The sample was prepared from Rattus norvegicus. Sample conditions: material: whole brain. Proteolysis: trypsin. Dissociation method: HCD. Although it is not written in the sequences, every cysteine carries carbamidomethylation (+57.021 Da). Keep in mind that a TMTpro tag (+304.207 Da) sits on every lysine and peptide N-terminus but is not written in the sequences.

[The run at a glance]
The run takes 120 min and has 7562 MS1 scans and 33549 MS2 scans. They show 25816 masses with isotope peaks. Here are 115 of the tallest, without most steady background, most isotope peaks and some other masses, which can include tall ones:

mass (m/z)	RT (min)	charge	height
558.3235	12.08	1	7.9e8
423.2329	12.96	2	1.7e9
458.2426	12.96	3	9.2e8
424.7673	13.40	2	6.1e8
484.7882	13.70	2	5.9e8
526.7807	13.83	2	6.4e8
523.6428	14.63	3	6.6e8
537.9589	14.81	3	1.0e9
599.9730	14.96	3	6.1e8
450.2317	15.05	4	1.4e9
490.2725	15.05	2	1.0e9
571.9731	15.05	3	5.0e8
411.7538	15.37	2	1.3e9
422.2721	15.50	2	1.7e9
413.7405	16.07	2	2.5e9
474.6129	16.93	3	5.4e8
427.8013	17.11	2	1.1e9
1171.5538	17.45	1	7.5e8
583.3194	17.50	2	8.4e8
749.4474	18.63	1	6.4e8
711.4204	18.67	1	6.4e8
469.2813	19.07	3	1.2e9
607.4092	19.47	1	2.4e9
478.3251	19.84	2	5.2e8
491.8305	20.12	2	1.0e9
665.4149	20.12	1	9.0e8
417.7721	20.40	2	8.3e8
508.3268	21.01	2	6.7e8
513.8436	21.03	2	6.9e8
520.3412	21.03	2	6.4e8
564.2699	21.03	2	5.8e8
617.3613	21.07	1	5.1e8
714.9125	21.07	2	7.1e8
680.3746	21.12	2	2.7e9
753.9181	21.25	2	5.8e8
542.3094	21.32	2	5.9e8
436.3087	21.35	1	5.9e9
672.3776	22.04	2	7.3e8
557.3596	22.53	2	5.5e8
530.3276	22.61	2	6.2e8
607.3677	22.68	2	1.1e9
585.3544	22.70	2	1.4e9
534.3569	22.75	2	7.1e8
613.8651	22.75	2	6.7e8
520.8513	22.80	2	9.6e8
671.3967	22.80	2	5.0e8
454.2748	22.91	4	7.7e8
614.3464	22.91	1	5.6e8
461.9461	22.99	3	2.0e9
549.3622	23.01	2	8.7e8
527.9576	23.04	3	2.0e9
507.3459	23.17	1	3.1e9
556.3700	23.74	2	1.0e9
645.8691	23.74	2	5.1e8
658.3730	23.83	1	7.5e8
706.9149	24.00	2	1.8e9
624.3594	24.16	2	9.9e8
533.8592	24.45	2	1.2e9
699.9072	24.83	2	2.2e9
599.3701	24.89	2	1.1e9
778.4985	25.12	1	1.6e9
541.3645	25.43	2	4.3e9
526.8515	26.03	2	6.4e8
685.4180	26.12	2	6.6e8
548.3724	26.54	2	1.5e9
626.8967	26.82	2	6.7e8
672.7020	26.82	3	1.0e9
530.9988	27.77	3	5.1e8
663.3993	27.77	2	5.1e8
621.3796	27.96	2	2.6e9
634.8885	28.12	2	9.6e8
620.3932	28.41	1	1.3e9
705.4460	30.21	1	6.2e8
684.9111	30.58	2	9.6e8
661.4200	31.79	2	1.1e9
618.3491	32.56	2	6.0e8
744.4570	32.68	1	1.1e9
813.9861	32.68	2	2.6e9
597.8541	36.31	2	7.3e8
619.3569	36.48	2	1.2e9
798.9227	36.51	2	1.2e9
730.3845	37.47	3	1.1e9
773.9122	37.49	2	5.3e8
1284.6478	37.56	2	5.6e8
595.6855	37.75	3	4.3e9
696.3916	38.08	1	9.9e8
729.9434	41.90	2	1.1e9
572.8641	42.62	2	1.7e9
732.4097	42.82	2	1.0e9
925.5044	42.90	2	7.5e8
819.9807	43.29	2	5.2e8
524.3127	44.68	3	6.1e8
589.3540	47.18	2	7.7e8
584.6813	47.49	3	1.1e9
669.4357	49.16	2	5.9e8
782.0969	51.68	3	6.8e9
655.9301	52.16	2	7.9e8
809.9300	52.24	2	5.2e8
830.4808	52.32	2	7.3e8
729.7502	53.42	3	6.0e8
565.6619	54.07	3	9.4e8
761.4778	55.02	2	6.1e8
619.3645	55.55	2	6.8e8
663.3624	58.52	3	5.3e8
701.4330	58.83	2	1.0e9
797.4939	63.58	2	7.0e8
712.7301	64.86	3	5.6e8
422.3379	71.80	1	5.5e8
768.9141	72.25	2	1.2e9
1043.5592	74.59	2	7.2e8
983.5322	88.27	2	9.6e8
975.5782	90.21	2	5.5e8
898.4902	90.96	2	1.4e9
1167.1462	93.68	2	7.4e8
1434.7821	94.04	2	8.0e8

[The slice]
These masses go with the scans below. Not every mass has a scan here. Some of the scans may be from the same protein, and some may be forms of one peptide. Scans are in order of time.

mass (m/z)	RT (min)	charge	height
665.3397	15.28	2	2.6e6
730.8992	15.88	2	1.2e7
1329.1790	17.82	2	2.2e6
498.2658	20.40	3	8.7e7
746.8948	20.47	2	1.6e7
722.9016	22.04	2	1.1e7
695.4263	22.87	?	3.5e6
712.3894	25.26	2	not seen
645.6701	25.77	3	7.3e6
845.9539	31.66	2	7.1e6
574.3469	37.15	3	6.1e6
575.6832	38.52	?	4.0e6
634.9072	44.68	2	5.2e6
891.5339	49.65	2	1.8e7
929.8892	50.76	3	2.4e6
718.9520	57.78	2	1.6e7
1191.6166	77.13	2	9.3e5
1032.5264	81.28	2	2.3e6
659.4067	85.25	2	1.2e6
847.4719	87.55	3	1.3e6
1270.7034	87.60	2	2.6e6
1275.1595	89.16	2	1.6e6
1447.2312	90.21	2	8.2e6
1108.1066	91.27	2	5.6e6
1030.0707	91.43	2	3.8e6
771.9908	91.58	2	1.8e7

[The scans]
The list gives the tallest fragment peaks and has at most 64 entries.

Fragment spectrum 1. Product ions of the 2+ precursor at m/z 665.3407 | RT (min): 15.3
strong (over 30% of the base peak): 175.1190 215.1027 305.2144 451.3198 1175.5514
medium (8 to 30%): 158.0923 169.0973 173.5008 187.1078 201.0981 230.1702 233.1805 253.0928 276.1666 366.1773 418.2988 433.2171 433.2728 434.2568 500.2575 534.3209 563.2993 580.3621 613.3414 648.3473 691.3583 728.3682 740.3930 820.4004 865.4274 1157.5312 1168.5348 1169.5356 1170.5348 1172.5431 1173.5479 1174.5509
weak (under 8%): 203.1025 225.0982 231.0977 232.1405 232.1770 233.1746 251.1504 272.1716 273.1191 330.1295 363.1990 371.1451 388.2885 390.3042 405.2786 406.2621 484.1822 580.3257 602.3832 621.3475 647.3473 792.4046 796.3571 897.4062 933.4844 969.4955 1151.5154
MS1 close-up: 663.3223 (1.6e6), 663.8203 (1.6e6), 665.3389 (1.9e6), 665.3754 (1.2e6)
Candidates, best first: {"QTFGSSGADR": 0.90}
Interpreted peaks:
175.1190 → y1
796.3571 → y8
897.4062 → y9
433.2728 → b1
534.3209 → b2
969.4955 → b7
158.0923 → y1-NH3
273.1191 → y2-NH3
405.2786 → a1
305.2144 → cleaved tag

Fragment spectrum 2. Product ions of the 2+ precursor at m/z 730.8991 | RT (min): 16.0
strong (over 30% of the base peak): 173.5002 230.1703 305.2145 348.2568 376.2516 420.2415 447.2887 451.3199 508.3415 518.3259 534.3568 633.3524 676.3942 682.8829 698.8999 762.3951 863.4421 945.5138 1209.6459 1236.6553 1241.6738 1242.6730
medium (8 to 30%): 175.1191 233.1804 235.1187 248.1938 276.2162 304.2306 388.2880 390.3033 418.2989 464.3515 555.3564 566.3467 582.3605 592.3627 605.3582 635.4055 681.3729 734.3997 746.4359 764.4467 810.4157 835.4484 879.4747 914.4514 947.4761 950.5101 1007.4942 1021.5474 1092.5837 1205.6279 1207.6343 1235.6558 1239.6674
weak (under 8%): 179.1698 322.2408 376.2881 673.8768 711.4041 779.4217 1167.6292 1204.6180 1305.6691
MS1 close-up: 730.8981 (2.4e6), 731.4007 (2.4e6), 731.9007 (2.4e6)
Candidates, best first: {"AAADETM[+15.9949]K": 0.99}
Interpreted peaks:
451.3199 → y1
376.2516 → b1
447.2887 → b2
518.3259 → b3
633.3524 → b4
762.3951 → b5
863.4421 → b6
534.3568 → y2-CH4SO
635.4055 → y3-CH4SO
764.4467 → y4-CH4SO
879.4747 → y5-CH4SO
950.5101 → y6-CH4SO
1021.5474 → y7-CH4SO
348.2568 → a1
605.3582 → a4
734.3997 → a5
835.4484 → a6
698.8999 → prec-CH4SO 2+
305.2145 → cleaved tag

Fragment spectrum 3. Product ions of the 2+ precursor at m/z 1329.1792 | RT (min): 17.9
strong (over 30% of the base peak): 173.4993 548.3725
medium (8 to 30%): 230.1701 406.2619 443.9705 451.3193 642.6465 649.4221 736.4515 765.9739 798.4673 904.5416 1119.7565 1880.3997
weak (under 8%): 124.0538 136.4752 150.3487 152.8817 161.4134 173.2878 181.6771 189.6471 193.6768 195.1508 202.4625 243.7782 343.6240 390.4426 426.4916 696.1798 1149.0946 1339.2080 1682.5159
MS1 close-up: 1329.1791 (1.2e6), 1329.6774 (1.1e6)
Candidates, best first: {"TSQGSSSNTQSAPSEPASTPK": 0.90}
Interpreted peaks:
451.3193 → y1
548.3725 → y2
649.4221 → y3
736.4515 → y4
904.5416 → y6
406.2619 → b1

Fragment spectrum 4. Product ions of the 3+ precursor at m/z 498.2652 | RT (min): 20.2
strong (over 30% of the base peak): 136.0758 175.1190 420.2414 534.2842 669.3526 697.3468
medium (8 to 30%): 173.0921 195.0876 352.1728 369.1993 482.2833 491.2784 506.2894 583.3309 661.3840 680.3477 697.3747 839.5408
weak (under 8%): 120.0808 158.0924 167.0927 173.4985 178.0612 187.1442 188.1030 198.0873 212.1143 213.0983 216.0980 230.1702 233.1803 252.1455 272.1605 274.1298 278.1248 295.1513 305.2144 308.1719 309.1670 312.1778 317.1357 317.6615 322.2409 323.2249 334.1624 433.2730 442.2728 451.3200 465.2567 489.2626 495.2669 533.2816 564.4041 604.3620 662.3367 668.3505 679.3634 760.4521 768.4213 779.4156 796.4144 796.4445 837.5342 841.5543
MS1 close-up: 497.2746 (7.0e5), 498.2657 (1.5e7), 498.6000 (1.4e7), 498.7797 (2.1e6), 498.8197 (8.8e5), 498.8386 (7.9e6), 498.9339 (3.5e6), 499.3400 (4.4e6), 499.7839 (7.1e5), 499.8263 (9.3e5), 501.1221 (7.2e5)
Candidates, best first: {"DNYVNTIGHR": 0.99}
Interpreted peaks:
175.1190 → y1
312.1778 → y2
369.1993 → y3
482.2833 → y4
583.3309 → y5
697.3747 → y6
796.4445 → y7
420.2414 → b1
534.2842 → b2
697.3468 → b3
796.4144 → b4
158.0924 → y1-NH3
295.1513 → y2-NH3
352.1728 → y3-NH3
465.2567 → y4-NH3
679.3634 → y6-H2O
680.3477 → y6-NH3
779.4156 → y7-NH3
506.2894 → a2
669.3526 → a3
768.4213 → a4
167.0927 → int GH-CO
188.1030 → int NT-CO
195.0876 → int GH
198.0873 → int NT-H2O
216.0980 → int NT
272.1605 → int TIG
308.1719 → int IGH
136.0758 → imm Y
305.2144 → cleaved tag

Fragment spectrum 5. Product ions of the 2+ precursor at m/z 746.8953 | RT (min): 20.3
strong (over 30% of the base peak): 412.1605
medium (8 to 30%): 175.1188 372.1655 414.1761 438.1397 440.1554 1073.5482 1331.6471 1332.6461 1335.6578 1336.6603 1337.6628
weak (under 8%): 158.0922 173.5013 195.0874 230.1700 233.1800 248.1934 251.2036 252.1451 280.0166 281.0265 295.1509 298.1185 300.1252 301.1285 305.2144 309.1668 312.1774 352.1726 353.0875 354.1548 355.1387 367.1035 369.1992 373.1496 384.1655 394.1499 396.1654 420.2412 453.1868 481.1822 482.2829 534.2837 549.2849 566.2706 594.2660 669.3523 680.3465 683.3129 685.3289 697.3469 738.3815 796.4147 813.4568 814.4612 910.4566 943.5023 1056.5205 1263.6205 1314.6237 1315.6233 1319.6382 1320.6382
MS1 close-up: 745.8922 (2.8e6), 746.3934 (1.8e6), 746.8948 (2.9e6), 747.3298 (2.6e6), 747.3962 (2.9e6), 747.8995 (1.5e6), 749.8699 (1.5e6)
Same neutral mass as scan 4, in a different charge state and at about the same time. The peaks in common include scan 4's b1, b2, b3, b4, y1, y2, y3 and y4.
Candidates, best first: {"DNYVNTIGHR": 0.99}
Interpreted peaks:
175.1188 → y1
312.1774 → y2
369.1992 → y3
482.2829 → y4
1073.5482 → y9
420.2412 → b1
534.2837 → b2
697.3469 → b3
796.4147 → b4
910.4566 → b5
158.0922 → y1-NH3
295.1509 → y2-NH3
352.1726 → y3-NH3
680.3465 → y6-NH3
1056.5205 → y9-NH3
669.3523 → a3
738.3815 → prec-NH3 2+
305.2144 → cleaved tag

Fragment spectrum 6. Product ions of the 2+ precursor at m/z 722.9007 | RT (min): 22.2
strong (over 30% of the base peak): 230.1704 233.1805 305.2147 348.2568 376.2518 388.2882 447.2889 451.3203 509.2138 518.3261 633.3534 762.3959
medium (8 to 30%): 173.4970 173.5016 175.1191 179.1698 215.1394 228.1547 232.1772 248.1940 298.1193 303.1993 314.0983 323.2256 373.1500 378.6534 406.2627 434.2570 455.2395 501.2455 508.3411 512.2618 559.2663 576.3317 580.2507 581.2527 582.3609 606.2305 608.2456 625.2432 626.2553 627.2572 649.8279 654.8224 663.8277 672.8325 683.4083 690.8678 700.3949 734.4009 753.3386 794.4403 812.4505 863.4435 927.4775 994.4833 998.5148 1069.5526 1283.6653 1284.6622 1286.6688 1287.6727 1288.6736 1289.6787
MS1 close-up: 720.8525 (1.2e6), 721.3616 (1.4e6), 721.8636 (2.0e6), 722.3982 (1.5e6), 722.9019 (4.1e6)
Compared with scan 2, the neutral mass is about 16.00 Da lighter. Shared peaks include that scan's b1, b2, b3, b4, b5, b6 and y1.
Candidates, best first: {"AAADETMK": 0.99}
Interpreted peaks:
451.3203 → y1
582.3609 → y2
683.4083 → y3
812.4505 → y4
927.4775 → y5
998.5148 → y6
1069.5526 → y7
376.2518 → b1
447.2889 → b2
518.3261 → b3
633.3534 → b4
762.3959 → b5
863.4435 → b6
994.4833 → b7
794.4403 → y4-H2O
455.2395 → y5-H2O 2+
348.2568 → a1
734.4009 → a5
305.2147 → cleaved tag

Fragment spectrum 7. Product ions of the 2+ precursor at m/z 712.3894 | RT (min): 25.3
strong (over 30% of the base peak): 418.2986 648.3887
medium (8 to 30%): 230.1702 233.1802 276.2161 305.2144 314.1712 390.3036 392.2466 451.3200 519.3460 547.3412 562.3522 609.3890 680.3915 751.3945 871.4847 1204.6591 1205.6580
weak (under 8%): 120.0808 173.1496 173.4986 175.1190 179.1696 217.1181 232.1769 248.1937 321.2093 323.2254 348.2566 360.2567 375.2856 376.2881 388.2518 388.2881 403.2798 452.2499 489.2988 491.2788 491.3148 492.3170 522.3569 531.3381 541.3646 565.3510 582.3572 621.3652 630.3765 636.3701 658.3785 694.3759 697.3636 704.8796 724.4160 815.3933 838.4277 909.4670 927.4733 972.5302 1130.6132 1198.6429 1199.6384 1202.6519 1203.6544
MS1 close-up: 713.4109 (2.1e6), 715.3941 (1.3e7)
Candidates, best first: {"M[+15.9949]TFDSAK": 0.90}
Interpreted peaks:
451.3200 → y1
522.3569 → y2
609.3890 → y3
724.4160 → y4
871.4847 → y5
972.5302 → y6
452.2499 → b1
815.3933 → b4
489.2988 → b2-CH4SO
636.3701 → b3-CH4SO
751.3945 → b4-CH4SO
838.4277 → b5-CH4SO
909.4670 → b6-CH4SO
680.3915 → prec-CH4SO 2+
120.0808 → imm F
305.2144 → cleaved tag

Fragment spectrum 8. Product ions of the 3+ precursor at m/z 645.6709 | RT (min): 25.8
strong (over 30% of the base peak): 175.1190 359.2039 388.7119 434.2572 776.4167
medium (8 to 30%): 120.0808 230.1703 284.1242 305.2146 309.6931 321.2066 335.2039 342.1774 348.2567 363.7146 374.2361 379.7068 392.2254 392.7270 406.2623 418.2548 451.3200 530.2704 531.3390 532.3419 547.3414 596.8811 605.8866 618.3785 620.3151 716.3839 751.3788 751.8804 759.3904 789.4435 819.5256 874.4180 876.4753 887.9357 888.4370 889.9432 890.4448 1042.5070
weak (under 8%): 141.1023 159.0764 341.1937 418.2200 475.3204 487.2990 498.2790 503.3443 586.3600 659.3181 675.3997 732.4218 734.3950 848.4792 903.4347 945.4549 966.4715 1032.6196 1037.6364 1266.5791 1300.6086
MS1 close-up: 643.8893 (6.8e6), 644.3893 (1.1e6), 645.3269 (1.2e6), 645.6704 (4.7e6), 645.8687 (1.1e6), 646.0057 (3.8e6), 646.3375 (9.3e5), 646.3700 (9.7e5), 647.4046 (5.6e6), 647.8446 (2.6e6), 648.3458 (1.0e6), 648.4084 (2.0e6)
Candidates, best first: {"ELAGGGSPADGGFRPSR": 0.99}
Interpreted peaks:
175.1190 → y1
359.2039 → y3
776.4167 → y7
388.7119 → y7 2+
530.2704 → y10 2+
659.3181 → y14 2+
751.3788 → y16 2+
434.2572 → b1
547.3414 → b2
618.3785 → b3
675.3997 → b4
732.4218 → b5
789.4435 → b6
876.4753 → b7
341.1937 → y3-H2O
342.1774 → y3-NH3
498.2790 → y4-NH3
759.3904 → y7-NH3
379.7068 → y7-H2O 2+
874.4180 → y8-NH3
945.4549 → y9-NH3
1042.5070 → y10-NH3
1300.6086 → y14-NH3
406.2623 → a1
848.4792 → a7
284.1242 → int PAD
418.2200 → int GGFR
120.0808 → imm F
305.2146 → cleaved tag
751.8804 → y16 2+ M+1

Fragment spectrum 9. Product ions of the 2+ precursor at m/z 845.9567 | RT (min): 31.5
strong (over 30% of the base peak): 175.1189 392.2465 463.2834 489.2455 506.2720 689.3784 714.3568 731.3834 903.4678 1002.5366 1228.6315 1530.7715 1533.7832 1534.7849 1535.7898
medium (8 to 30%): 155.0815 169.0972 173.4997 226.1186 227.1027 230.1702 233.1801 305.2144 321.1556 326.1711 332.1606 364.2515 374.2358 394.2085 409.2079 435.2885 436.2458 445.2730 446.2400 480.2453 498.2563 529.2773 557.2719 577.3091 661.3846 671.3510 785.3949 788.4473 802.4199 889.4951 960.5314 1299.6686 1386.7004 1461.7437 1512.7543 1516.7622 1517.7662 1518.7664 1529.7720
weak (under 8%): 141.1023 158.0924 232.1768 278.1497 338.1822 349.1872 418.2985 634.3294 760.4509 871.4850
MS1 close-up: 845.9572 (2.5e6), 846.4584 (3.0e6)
Candidates, best first: {"SAPEVTAPGAPAYR": 0.99}
Interpreted peaks:
175.1189 → y1
338.1822 → y2
506.2720 → y4
577.3091 → y5
634.3294 → y6
731.3834 → y7
802.4199 → y8
903.4678 → y9
1002.5366 → y10
1228.6315 → y12
1299.6686 → y13
392.2465 → b1
463.2834 → b2
689.3784 → b4
788.4473 → b5
889.4951 → b6
960.5314 → b7
158.0924 → y1-NH3
321.1556 → y2-NH3
489.2455 → y4-NH3
714.3568 → y7-NH3
785.3949 → y8-NH3
445.2730 → b2-H2O
871.4850 → b6-H2O
364.2515 → a1
435.2885 → a2
661.3846 → a4
760.4509 → a5
141.1023 → int AP-CO
155.0815 → int PG
169.0972 → int AP
226.1186 → int APG
227.1027 → int PE
326.1711 → int PEV
332.1606 → int PAY
394.2085 → int PGAPA
498.2563 → int PEVTA
557.2719 → int PGAPAY
305.2144 → cleaved tag

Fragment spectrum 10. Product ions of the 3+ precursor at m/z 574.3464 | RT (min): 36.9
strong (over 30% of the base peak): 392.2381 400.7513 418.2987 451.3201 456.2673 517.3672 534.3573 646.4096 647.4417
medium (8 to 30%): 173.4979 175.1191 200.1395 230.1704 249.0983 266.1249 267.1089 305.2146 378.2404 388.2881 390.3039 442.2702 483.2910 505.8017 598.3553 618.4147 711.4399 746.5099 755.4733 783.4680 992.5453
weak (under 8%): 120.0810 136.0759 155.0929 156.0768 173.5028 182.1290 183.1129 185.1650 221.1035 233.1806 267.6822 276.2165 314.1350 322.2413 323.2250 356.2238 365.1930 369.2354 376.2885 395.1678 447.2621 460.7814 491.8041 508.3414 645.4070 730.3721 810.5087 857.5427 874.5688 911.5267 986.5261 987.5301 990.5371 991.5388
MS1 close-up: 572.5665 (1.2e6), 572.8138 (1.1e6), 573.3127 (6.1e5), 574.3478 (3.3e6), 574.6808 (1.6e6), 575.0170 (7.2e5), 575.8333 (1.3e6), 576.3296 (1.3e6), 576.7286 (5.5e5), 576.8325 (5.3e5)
Candidates, best first: {"IVEHQVLM[+15.9949]K": 0.99}
Interpreted peaks:
451.3201 → y1
598.3553 → y2
711.4399 → y3
356.2238 → y3 2+
810.5087 → y4
418.2987 → b1
517.3672 → b2
646.4096 → b3
783.4680 → b4
392.2381 → b4 2+
911.5267 → b5
456.2673 → b5 2+
505.8017 → b6 2+
534.3573 → y2-CH4SO
647.4417 → y3-CH4SO
746.5099 → y4-CH4SO
874.5688 → y5-CH4SO
447.2621 → b5-H2O 2+
390.3039 → a1
618.4147 → a3
755.4733 → a4
249.0983 → int EH-H2O
266.1249 → int HQ
267.1089 → int EH
365.1930 → int HQV
395.1678 → int EHQ
305.2146 → cleaved tag

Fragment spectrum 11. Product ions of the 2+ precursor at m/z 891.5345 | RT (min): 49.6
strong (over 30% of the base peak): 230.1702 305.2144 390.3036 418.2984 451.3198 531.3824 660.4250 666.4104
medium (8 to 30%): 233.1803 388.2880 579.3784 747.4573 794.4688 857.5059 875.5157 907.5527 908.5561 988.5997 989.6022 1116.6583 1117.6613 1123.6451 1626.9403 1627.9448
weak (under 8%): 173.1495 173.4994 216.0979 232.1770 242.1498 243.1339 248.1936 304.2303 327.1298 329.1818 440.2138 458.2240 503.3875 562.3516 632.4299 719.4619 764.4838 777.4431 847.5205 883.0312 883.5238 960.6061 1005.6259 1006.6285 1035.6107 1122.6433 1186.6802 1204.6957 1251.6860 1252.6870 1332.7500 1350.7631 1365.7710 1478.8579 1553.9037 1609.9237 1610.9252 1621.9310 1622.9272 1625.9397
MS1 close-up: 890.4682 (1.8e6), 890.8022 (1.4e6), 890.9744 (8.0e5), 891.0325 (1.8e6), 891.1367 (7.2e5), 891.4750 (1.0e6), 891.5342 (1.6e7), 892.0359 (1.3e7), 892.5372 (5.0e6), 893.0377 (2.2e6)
Candidates, best first: {"LLESQLQSQK": 0.99}
Interpreted peaks:
451.3198 → y1
579.3784 → y2
666.4104 → y3
794.4688 → y4
907.5527 → y5
1035.6107 → y6
1122.6433 → y7
1251.6860 → y8
418.2984 → b1
531.3824 → b2
660.4250 → b3
747.4573 → b4
875.5157 → b5
988.5997 → b6
1116.6583 → b7
562.3516 → y2-NH3
777.4431 → y4-NH3
857.5059 → b5-H2O
390.3036 → a1
503.3875 → a2
632.4299 → a3
719.4619 → a4
847.5205 → a5
960.6061 → a6
216.0979 → int SQ
242.1498 → int QL
243.1339 → int LE
329.1818 → int SQL
458.2240 → int LESQ
305.2144 → cleaved tag
908.5561 → y5 M+1

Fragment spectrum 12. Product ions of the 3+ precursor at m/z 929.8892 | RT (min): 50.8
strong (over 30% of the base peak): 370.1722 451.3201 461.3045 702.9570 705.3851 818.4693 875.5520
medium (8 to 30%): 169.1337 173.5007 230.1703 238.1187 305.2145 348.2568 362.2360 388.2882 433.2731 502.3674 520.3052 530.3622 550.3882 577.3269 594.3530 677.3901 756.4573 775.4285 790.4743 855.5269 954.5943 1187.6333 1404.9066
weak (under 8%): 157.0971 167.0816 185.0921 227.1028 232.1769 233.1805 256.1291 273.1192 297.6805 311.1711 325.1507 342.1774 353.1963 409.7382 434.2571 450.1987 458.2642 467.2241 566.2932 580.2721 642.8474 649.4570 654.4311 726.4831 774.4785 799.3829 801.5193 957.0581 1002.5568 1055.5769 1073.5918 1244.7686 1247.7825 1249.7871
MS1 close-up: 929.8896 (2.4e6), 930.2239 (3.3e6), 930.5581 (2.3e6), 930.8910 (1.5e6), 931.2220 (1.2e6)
Candidates, best first: {"GASGQLPSANPVPKPEVVK": 0.99}
Interpreted peaks:
451.3201 → y1
550.3882 → y2
649.4570 → y3
875.5520 → y5
654.4311 → y6 2+
1404.9066 → y7
702.9570 → y7 2+
362.2360 → b1
433.2731 → b2
520.3052 → b3
577.3269 → b4
705.3851 → b5
818.4693 → b6
1002.5568 → b8
1073.5918 → b9
1187.6333 → b10
957.0581 → b14 2+
1055.5769 → b9-H2O
677.3901 → a5
790.4743 → a6
157.0971 → int PS-CO
167.0816 → int PS-H2O
185.0921 → int PS
227.1028 → int PE
238.1187 → int PSA-H2O
256.1291 → int PSA
273.1192 → int SGQ
311.1711 → int NPV
370.1722 → int PSAN
467.2241 → int PSANP
502.3674 → int PK-CO
530.3622 → int PK
566.2932 → int PSANPV
726.4831 → int PVPK
756.4573 → int PKPE
855.5269 → int PKPEV
954.5943 → int PKPEVV
305.2145 → cleaved tag

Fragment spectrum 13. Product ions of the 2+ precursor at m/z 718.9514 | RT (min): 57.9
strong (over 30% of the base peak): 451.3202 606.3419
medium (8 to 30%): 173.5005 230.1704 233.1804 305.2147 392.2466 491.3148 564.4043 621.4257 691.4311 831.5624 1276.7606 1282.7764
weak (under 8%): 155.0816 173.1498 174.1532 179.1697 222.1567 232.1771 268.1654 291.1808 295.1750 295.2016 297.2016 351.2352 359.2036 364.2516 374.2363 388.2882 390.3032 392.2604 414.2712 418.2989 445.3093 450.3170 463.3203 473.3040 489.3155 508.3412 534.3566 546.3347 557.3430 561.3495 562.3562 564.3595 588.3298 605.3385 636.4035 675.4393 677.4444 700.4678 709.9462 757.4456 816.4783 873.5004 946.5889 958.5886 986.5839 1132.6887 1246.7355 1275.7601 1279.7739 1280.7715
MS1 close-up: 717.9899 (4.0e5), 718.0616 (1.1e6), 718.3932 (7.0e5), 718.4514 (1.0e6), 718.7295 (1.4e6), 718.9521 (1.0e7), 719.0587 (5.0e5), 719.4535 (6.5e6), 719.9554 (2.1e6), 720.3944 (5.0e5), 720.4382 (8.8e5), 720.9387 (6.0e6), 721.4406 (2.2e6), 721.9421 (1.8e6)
Candidates, best first: {"SVDLPGLK": 0.99}
Interpreted peaks:
451.3202 → y1
564.4043 → y2
621.4257 → y3
831.5624 → y5
946.5889 → y6
392.2466 → b1
491.3148 → b2
606.3419 → b3
816.4783 → b5
873.5004 → b6
986.5839 → b7
700.4678 → y4-H2O
473.3040 → b2-H2O
588.3298 → b3-H2O
364.2516 → a1
463.3203 → a2
958.5886 → a7
709.9462 → prec-H2O 2+
155.0816 → int PG
268.1654 → int LPG
305.2147 → cleaved tag

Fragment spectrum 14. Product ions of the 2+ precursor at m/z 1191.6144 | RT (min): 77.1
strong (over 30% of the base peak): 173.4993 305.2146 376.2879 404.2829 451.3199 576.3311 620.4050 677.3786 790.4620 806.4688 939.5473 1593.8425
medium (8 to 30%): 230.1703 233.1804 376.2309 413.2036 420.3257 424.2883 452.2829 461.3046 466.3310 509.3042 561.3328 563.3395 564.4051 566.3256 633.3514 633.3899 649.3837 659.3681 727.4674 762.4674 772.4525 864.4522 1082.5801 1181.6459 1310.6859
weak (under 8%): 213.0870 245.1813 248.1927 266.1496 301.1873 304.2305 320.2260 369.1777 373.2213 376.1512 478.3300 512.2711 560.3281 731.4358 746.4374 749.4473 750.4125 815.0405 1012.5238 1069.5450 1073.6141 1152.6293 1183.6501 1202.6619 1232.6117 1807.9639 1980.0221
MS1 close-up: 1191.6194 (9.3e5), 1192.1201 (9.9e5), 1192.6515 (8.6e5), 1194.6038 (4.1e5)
Candidates, best first: {"FGGPSNFGYPDPDYLK": 0.99}
Interpreted peaks:
451.3199 → y1
564.4051 → y2
727.4674 → y3
939.5473 → y5
452.2829 → b1
509.3042 → b2
566.3256 → b3
750.4125 → b5
864.4522 → b6
424.2883 → a1
305.2146 → cleaved tag

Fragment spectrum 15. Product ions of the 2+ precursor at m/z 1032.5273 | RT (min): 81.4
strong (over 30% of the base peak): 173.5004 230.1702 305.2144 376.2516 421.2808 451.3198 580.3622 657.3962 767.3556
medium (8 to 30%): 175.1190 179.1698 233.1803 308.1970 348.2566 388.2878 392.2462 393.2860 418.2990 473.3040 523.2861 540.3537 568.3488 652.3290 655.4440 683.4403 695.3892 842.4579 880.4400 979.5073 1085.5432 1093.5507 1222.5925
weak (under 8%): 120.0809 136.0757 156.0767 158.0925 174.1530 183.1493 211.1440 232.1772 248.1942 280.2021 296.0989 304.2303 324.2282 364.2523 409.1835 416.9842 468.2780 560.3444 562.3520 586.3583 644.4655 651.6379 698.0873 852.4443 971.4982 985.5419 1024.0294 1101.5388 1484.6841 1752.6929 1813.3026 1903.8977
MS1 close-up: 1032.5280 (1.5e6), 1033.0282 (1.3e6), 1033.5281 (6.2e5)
Candidates, best first: {"SMEDLVNEFDEK": 0.99}
Interpreted peaks:
451.3198 → y1
580.3622 → y2
695.3892 → y3
842.4579 → y4
971.4982 → y5
1085.5432 → y6
392.2462 → b1
523.2861 → b2
652.3290 → b3
767.3556 → b4
880.4400 → b5
979.5073 → b6
1093.5507 → b7
1222.5925 → b8
1484.6841 → b10
562.3520 → y2-H2O
364.2523 → a1
852.4443 → a5
120.0809 → imm F
305.2144 → cleaved tag

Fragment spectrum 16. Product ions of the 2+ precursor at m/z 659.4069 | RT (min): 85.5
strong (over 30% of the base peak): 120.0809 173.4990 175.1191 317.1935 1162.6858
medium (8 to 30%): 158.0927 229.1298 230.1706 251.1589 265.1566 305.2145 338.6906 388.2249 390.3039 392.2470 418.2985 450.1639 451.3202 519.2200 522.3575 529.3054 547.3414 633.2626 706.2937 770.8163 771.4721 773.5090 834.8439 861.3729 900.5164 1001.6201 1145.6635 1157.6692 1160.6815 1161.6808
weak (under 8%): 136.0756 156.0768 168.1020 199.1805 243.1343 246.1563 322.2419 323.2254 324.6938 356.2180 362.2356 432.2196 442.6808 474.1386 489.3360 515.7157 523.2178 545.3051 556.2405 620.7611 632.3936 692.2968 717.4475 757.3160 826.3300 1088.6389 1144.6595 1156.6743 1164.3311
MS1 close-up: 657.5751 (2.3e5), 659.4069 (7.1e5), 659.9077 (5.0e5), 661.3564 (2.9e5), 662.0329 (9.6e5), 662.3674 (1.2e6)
Candidates, best first: {"IELLIDAAR": 0.99}
Interpreted peaks:
175.1191 → y1
246.1563 → y2
317.1935 → y3
432.2196 → y4
545.3051 → y5
771.4721 → y7
900.5164 → y8
418.2985 → b1
547.3414 → b2
773.5090 → b4
1001.6201 → b6
158.0927 → y1-NH3
229.1298 → y2-NH3
390.3039 → a1
356.2180 → int ELL
305.2145 → cleaved tag

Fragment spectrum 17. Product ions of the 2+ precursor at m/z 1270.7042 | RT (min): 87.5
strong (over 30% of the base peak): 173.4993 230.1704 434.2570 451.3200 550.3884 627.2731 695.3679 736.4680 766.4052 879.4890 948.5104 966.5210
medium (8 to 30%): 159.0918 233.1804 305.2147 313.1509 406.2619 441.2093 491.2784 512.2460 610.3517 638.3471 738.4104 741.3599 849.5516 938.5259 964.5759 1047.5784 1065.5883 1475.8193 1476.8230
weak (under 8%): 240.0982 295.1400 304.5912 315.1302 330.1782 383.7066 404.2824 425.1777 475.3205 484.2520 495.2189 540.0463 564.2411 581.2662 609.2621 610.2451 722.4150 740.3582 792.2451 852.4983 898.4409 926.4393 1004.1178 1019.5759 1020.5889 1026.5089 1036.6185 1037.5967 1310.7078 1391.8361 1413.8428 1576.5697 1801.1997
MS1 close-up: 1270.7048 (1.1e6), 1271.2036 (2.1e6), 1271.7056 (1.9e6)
Candidates, best first: {"EGFGALSVPSQQADLWVK": 0.99}
Interpreted peaks:
451.3200 → y1
550.3884 → y2
736.4680 → y3
849.5516 → y4
964.5759 → y5
1475.8193 → y10
738.4104 → y10 2+
434.2570 → b1
491.2784 → b2
638.3471 → b3
695.3679 → b4
766.4052 → b5
879.4890 → b6
966.5210 → b7
1065.5883 → b8
948.5104 → b7-H2O
1047.5784 → b8-H2O
406.2619 → a1
610.3517 → a3
938.5259 → a7
1037.5967 → a8
295.1400 → int PSQ-H2O
313.1509 → int PSQ
315.1302 → int QAD
441.2093 → int PSQQ
512.2460 → int PSQQA
627.2731 → int PSQQAD
159.0918 → imm W
305.2147 → cleaved tag
1476.8230 → y10 M+1

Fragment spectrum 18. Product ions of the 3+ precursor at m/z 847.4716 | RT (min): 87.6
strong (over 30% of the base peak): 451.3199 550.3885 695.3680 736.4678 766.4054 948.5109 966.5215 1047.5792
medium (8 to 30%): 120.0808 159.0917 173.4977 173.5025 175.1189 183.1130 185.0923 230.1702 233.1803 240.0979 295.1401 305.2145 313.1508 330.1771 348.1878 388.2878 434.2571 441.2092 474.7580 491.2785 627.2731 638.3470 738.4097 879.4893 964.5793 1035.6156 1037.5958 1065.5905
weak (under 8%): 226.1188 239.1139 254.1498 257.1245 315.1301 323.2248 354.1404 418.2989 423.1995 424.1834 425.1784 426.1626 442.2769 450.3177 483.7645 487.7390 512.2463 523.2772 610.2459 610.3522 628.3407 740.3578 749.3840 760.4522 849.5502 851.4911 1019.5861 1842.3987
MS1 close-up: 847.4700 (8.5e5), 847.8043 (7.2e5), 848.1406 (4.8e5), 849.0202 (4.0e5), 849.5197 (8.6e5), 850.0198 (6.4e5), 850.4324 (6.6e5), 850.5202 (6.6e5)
Same neutral mass as scan 17, in a different charge state and at about the same time. The peaks in common include that scan's b7, b8, y1, y2, y3, y4, y5 and y10 2+.
Candidates, best first: {"EGFGALSVPSQQADLWVK": 0.99}
Interpreted peaks:
451.3199 → y1
550.3885 → y2
736.4678 → y3
849.5502 → y4
964.5793 → y5
1035.6156 → y6
738.4097 → y10 2+
434.2571 → b1
491.2785 → b2
638.3470 → b3
695.3680 → b4
766.4054 → b5
879.4893 → b6
966.5215 → b7
1065.5905 → b8
948.5109 → b7-H2O
1047.5792 → b8-H2O
610.3522 → a3
851.4911 → a6
1037.5958 → a8
185.0923 → int PS
257.1245 → int QQ
295.1401 → int PSQ-H2O
313.1508 → int PSQ
315.1301 → int QAD
441.2092 → int PSQQ
512.2463 → int PSQQA
627.2731 → int PSQQAD
120.0808 → imm F
159.0917 → imm W
305.2145 → cleaved tag

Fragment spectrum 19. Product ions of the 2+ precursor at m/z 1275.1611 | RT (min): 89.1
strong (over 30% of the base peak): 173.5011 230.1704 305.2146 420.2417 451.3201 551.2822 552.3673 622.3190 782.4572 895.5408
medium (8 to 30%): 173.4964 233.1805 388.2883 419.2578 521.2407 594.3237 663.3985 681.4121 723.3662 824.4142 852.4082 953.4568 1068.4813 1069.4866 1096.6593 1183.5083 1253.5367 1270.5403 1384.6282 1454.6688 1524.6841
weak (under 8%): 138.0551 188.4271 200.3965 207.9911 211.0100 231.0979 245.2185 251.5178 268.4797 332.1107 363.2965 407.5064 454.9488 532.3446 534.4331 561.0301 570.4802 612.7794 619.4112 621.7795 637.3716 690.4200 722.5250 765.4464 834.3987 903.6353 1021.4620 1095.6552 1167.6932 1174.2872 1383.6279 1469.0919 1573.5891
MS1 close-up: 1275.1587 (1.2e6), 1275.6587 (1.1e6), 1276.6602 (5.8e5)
Candidates, best first: {"DMATETDDSLASILTETK": 0.99}
Interpreted peaks:
451.3201 → y1
552.3673 → y2
681.4121 → y3
782.4572 → y4
895.5408 → y5
1095.6552 → y7
420.2417 → b1
551.2822 → b2
622.3190 → b3
723.3662 → b4
852.4082 → b5
953.4568 → b6
1068.4813 → b7
1183.5083 → b8
1270.5403 → b9
1383.6279 → b10
1454.6688 → b11
663.3985 → y3-H2O
834.3987 → b5-H2O
594.3237 → a3
824.4142 → a5
231.0979 → int TE
332.1107 → int TDD
305.2146 → cleaved tag
1069.4866 → b7 M+1
1096.6593 → y7 M+1

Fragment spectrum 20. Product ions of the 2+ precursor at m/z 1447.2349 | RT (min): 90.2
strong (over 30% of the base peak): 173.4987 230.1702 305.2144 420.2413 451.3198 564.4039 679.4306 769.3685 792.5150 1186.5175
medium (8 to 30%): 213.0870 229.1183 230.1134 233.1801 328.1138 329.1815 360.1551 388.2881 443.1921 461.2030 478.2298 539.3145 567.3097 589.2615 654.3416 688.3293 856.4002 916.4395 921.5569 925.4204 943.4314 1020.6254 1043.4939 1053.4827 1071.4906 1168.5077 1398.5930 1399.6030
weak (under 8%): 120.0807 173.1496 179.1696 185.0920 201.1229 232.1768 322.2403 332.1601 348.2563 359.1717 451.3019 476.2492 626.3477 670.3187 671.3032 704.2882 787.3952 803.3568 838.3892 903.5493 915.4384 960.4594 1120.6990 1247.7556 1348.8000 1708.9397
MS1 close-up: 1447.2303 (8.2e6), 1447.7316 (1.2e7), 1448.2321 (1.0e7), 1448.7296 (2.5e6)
Candidates, best first: {"DFSDSSQDPDFTQVVELDLK": 0.99}
Interpreted peaks:
451.3198 → y1
564.4039 → y2
679.4306 → y3
792.5150 → y4
921.5569 → y5
1020.6254 → y6
1247.7556 → y8
1348.8000 → y9
420.2413 → b1
567.3097 → b2
654.3416 → b3
769.3685 → b4
856.4002 → b5
943.4314 → b6
1071.4906 → b7
1186.5175 → b8
1398.5930 → b10
903.5493 → y5-H2O
838.3892 → b5-H2O
925.4204 → b6-H2O
1053.4827 → b7-H2O
1168.5077 → b8-H2O
539.3145 → a2
626.3477 → a3
915.4384 → a6
1043.4939 → a7
185.0920 → int DP-CO
201.1229 → int VE-CO
213.0870 → int DP
229.1183 → int VE
230.1134 → int TQ
328.1138 → int DPD
329.1815 → int TQV
360.1551 → int PDF
461.2030 → int PDFT
476.2492 → int FTQV
589.2615 → int PDFTQ
688.3293 → int PDFTQV
120.0807 → imm F
305.2144 → cleaved tag
1399.6030 → b10 M+1

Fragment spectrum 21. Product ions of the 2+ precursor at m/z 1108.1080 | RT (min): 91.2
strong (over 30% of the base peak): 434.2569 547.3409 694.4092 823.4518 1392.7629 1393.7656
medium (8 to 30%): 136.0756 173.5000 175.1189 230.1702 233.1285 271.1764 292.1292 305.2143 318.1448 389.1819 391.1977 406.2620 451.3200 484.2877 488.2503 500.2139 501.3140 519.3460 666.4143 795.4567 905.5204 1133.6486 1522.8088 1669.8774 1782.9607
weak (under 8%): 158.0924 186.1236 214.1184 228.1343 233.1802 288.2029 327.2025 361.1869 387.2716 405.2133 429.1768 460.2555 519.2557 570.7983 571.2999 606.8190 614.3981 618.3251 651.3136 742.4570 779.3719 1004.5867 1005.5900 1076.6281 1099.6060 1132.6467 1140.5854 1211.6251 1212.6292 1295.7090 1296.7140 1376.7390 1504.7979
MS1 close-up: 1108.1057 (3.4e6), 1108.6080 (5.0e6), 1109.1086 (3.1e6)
Candidates, best first: {"ELFEPYGAVYQINVLR": 0.99}
Interpreted peaks:
175.1189 → y1
288.2029 → y2
387.2716 → y3
501.3140 → y4
614.3981 → y5
742.4570 → y6
905.5204 → y7
1004.5867 → y8
1132.6467 → y10
1295.7090 → y11
1392.7629 → y12
434.2569 → b1
547.3409 → b2
694.4092 → b3
823.4518 → b4
1140.5854 → b7
1211.6251 → b8
158.0924 → y1-NH3
271.1764 → y2-NH3
484.2877 → y4-NH3
406.2620 → a1
519.3460 → a2
666.4143 → a3
795.4567 → a4
186.1236 → int NV-CO
214.1184 → int NV
228.1343 → int IN
292.1292 → int YQ
318.1448 → int PYG
327.2025 → int INV
389.1819 → int PYGA
391.1977 → int VYQ
405.2133 → int YQI
488.2503 → int PYGAV
519.2557 → int YQIN
651.3136 → int PYGAVY
136.0756 → imm Y
305.2143 → cleaved tag
1005.5900 → y8 M+1
1296.7140 → y11 M+1

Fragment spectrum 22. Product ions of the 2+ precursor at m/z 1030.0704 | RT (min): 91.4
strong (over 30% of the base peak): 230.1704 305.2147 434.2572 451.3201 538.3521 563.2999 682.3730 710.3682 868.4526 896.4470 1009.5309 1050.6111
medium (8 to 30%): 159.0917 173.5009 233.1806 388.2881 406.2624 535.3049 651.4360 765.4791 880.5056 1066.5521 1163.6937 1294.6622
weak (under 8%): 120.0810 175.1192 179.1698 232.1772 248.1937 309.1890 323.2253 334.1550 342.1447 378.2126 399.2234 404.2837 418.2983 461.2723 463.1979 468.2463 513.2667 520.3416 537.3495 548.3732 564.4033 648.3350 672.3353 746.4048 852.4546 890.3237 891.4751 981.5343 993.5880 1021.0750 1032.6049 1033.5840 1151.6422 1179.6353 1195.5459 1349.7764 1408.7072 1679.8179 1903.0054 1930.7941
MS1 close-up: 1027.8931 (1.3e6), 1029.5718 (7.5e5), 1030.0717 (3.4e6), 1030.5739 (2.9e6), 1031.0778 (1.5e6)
Candidates, best first: {"EEFWLGLDNLSK": 0.99}
Interpreted peaks:
451.3201 → y1
538.3521 → y2
651.4360 → y3
765.4791 → y4
880.5056 → y5
993.5880 → y6
1050.6111 → y7
1163.6937 → y8
1349.7764 → y9
434.2572 → b1
563.2999 → b2
710.3682 → b3
896.4470 → b4
1009.5309 → b5
1066.5521 → b6
1179.6353 → b7
1294.6622 → b8
1408.7072 → b9
520.3416 → y2-H2O
1032.6049 → y7-H2O
1033.5840 → y7-NH3
406.2624 → a1
535.3049 → a2
682.3730 → a3
868.4526 → a4
981.5343 → a5
1151.6422 → a7
1021.0750 → prec-H2O 2+
334.1550 → int FW
399.2234 → int LGLD
463.1979 → int EFW
120.0810 → imm F
159.0917 → imm W
305.2147 → cleaved tag

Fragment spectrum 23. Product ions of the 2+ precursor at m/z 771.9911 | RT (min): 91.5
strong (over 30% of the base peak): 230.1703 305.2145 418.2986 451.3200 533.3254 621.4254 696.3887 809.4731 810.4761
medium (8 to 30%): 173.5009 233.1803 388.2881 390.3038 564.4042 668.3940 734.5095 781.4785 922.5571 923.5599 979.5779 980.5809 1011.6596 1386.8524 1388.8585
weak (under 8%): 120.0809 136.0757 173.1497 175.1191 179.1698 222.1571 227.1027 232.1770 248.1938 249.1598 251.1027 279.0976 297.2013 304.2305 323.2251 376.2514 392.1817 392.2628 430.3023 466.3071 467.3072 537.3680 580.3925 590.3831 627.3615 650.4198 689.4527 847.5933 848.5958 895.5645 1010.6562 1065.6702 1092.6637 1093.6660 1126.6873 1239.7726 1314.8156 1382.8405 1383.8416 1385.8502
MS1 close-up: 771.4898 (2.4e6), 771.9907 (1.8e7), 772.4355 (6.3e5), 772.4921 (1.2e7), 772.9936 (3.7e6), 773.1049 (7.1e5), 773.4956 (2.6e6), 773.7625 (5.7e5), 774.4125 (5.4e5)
Candidates, best first: {"LDYILGLK": 0.99}
Interpreted peaks:
451.3200 → y1
564.4042 → y2
621.4254 → y3
734.5095 → y4
847.5933 → y5
1010.6562 → y6
418.2986 → b1
533.3254 → b2
696.3887 → b3
809.4731 → b4
922.5571 → b5
979.5779 → b6
1092.6637 → b7
390.3038 → a1
668.3940 → a3
781.4785 → a4
251.1027 → int DY-CO
279.0976 → int DY
392.1817 → int DYI
136.0757 → imm Y
305.2145 → cleaved tag

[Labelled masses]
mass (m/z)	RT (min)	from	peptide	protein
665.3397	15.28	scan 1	QTFGSSGADR	Fez1
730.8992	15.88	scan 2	AAADETM[+15.9949]K	Camk4
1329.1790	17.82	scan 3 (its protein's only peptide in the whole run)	TSQGSSSNTQSAPSEPASTPK	Zmynd8 (rests on one peptide)
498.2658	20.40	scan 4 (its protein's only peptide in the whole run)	DNYVNTIGHR	Eci1 (rests on one peptide)
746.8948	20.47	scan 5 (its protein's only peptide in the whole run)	DNYVNTIGHR	Eci1 (rests on one peptide)
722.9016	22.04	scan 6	AAADETMK	Camk4
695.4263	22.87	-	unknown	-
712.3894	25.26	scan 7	M[+15.9949]TFDSAK	Vdac2
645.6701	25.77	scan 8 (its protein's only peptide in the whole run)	ELAGGGSPADGGFRPSR	Nadk2 (rests on one peptide)
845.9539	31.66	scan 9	SAPEVTAPGAPAYR	a variant or close relative of Myo5a
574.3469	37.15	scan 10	IVEHQVLM[+15.9949]K	Camk4
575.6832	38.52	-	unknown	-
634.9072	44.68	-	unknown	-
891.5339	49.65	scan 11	LLESQLQSQK	Myo5a
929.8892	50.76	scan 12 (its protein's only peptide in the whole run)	GASGQLPSANPVPKPEVVK	Jcad (rests on one peptide)
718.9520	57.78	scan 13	SVDLPGLK	Tnc
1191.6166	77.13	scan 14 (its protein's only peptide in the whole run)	FGGPSNFGYPDPDYLK	Dtx3l (rests on one peptide)
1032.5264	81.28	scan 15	SMEDLVNEFDEK	Fez1
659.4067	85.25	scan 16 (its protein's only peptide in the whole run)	IELLIDAAR	Irf2bp1 (rests on one peptide)
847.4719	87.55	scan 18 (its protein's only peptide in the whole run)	EGFGALSVPSQQADLWVK	Rab11fip5 (rests on one peptide)
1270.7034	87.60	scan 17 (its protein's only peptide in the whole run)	EGFGALSVPSQQADLWVK	Rab11fip5 (rests on one peptide)
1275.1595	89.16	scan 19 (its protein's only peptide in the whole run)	DMATETDDSLASILTETK	Tdrkh (rests on one peptide)
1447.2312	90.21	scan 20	DFSDSSQDPDFTQVVELDLK	Aco1
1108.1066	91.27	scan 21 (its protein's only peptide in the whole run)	ELFEPYGAVYQINVLR	Celf2 (rests on one peptide)
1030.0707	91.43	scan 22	EEFWLGLDNLSK	Tnc
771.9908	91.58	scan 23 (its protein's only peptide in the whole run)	LDYILGLK	Rps9 (rests on one peptide)

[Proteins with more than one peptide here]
- Scans 1 and 15: 2 peptides of Fasciculation and elongation protein zeta-1 (Fez1, P97577). These scans cover residues 58-69 and 331-340 of its 393 residues.
- Scans 2, 6 and 10: 2 peptides of Calcium/calmodulin-dependent protein kinase type IV (Camk4, P13234). These scans cover residues 187-195 and 382-389 of its 474 residues.
- Scans 9 and 11: 2 peptides of Unconventional myosin-Va (Myo5a, Q9QYF3) or of its close relatives.
- Scans 13 and 22: 2 peptides of Tenascin (Tnc, A0A8I6ARC1). These scans cover residues 1219-1226 and 2053-2064 of its 2202 residues.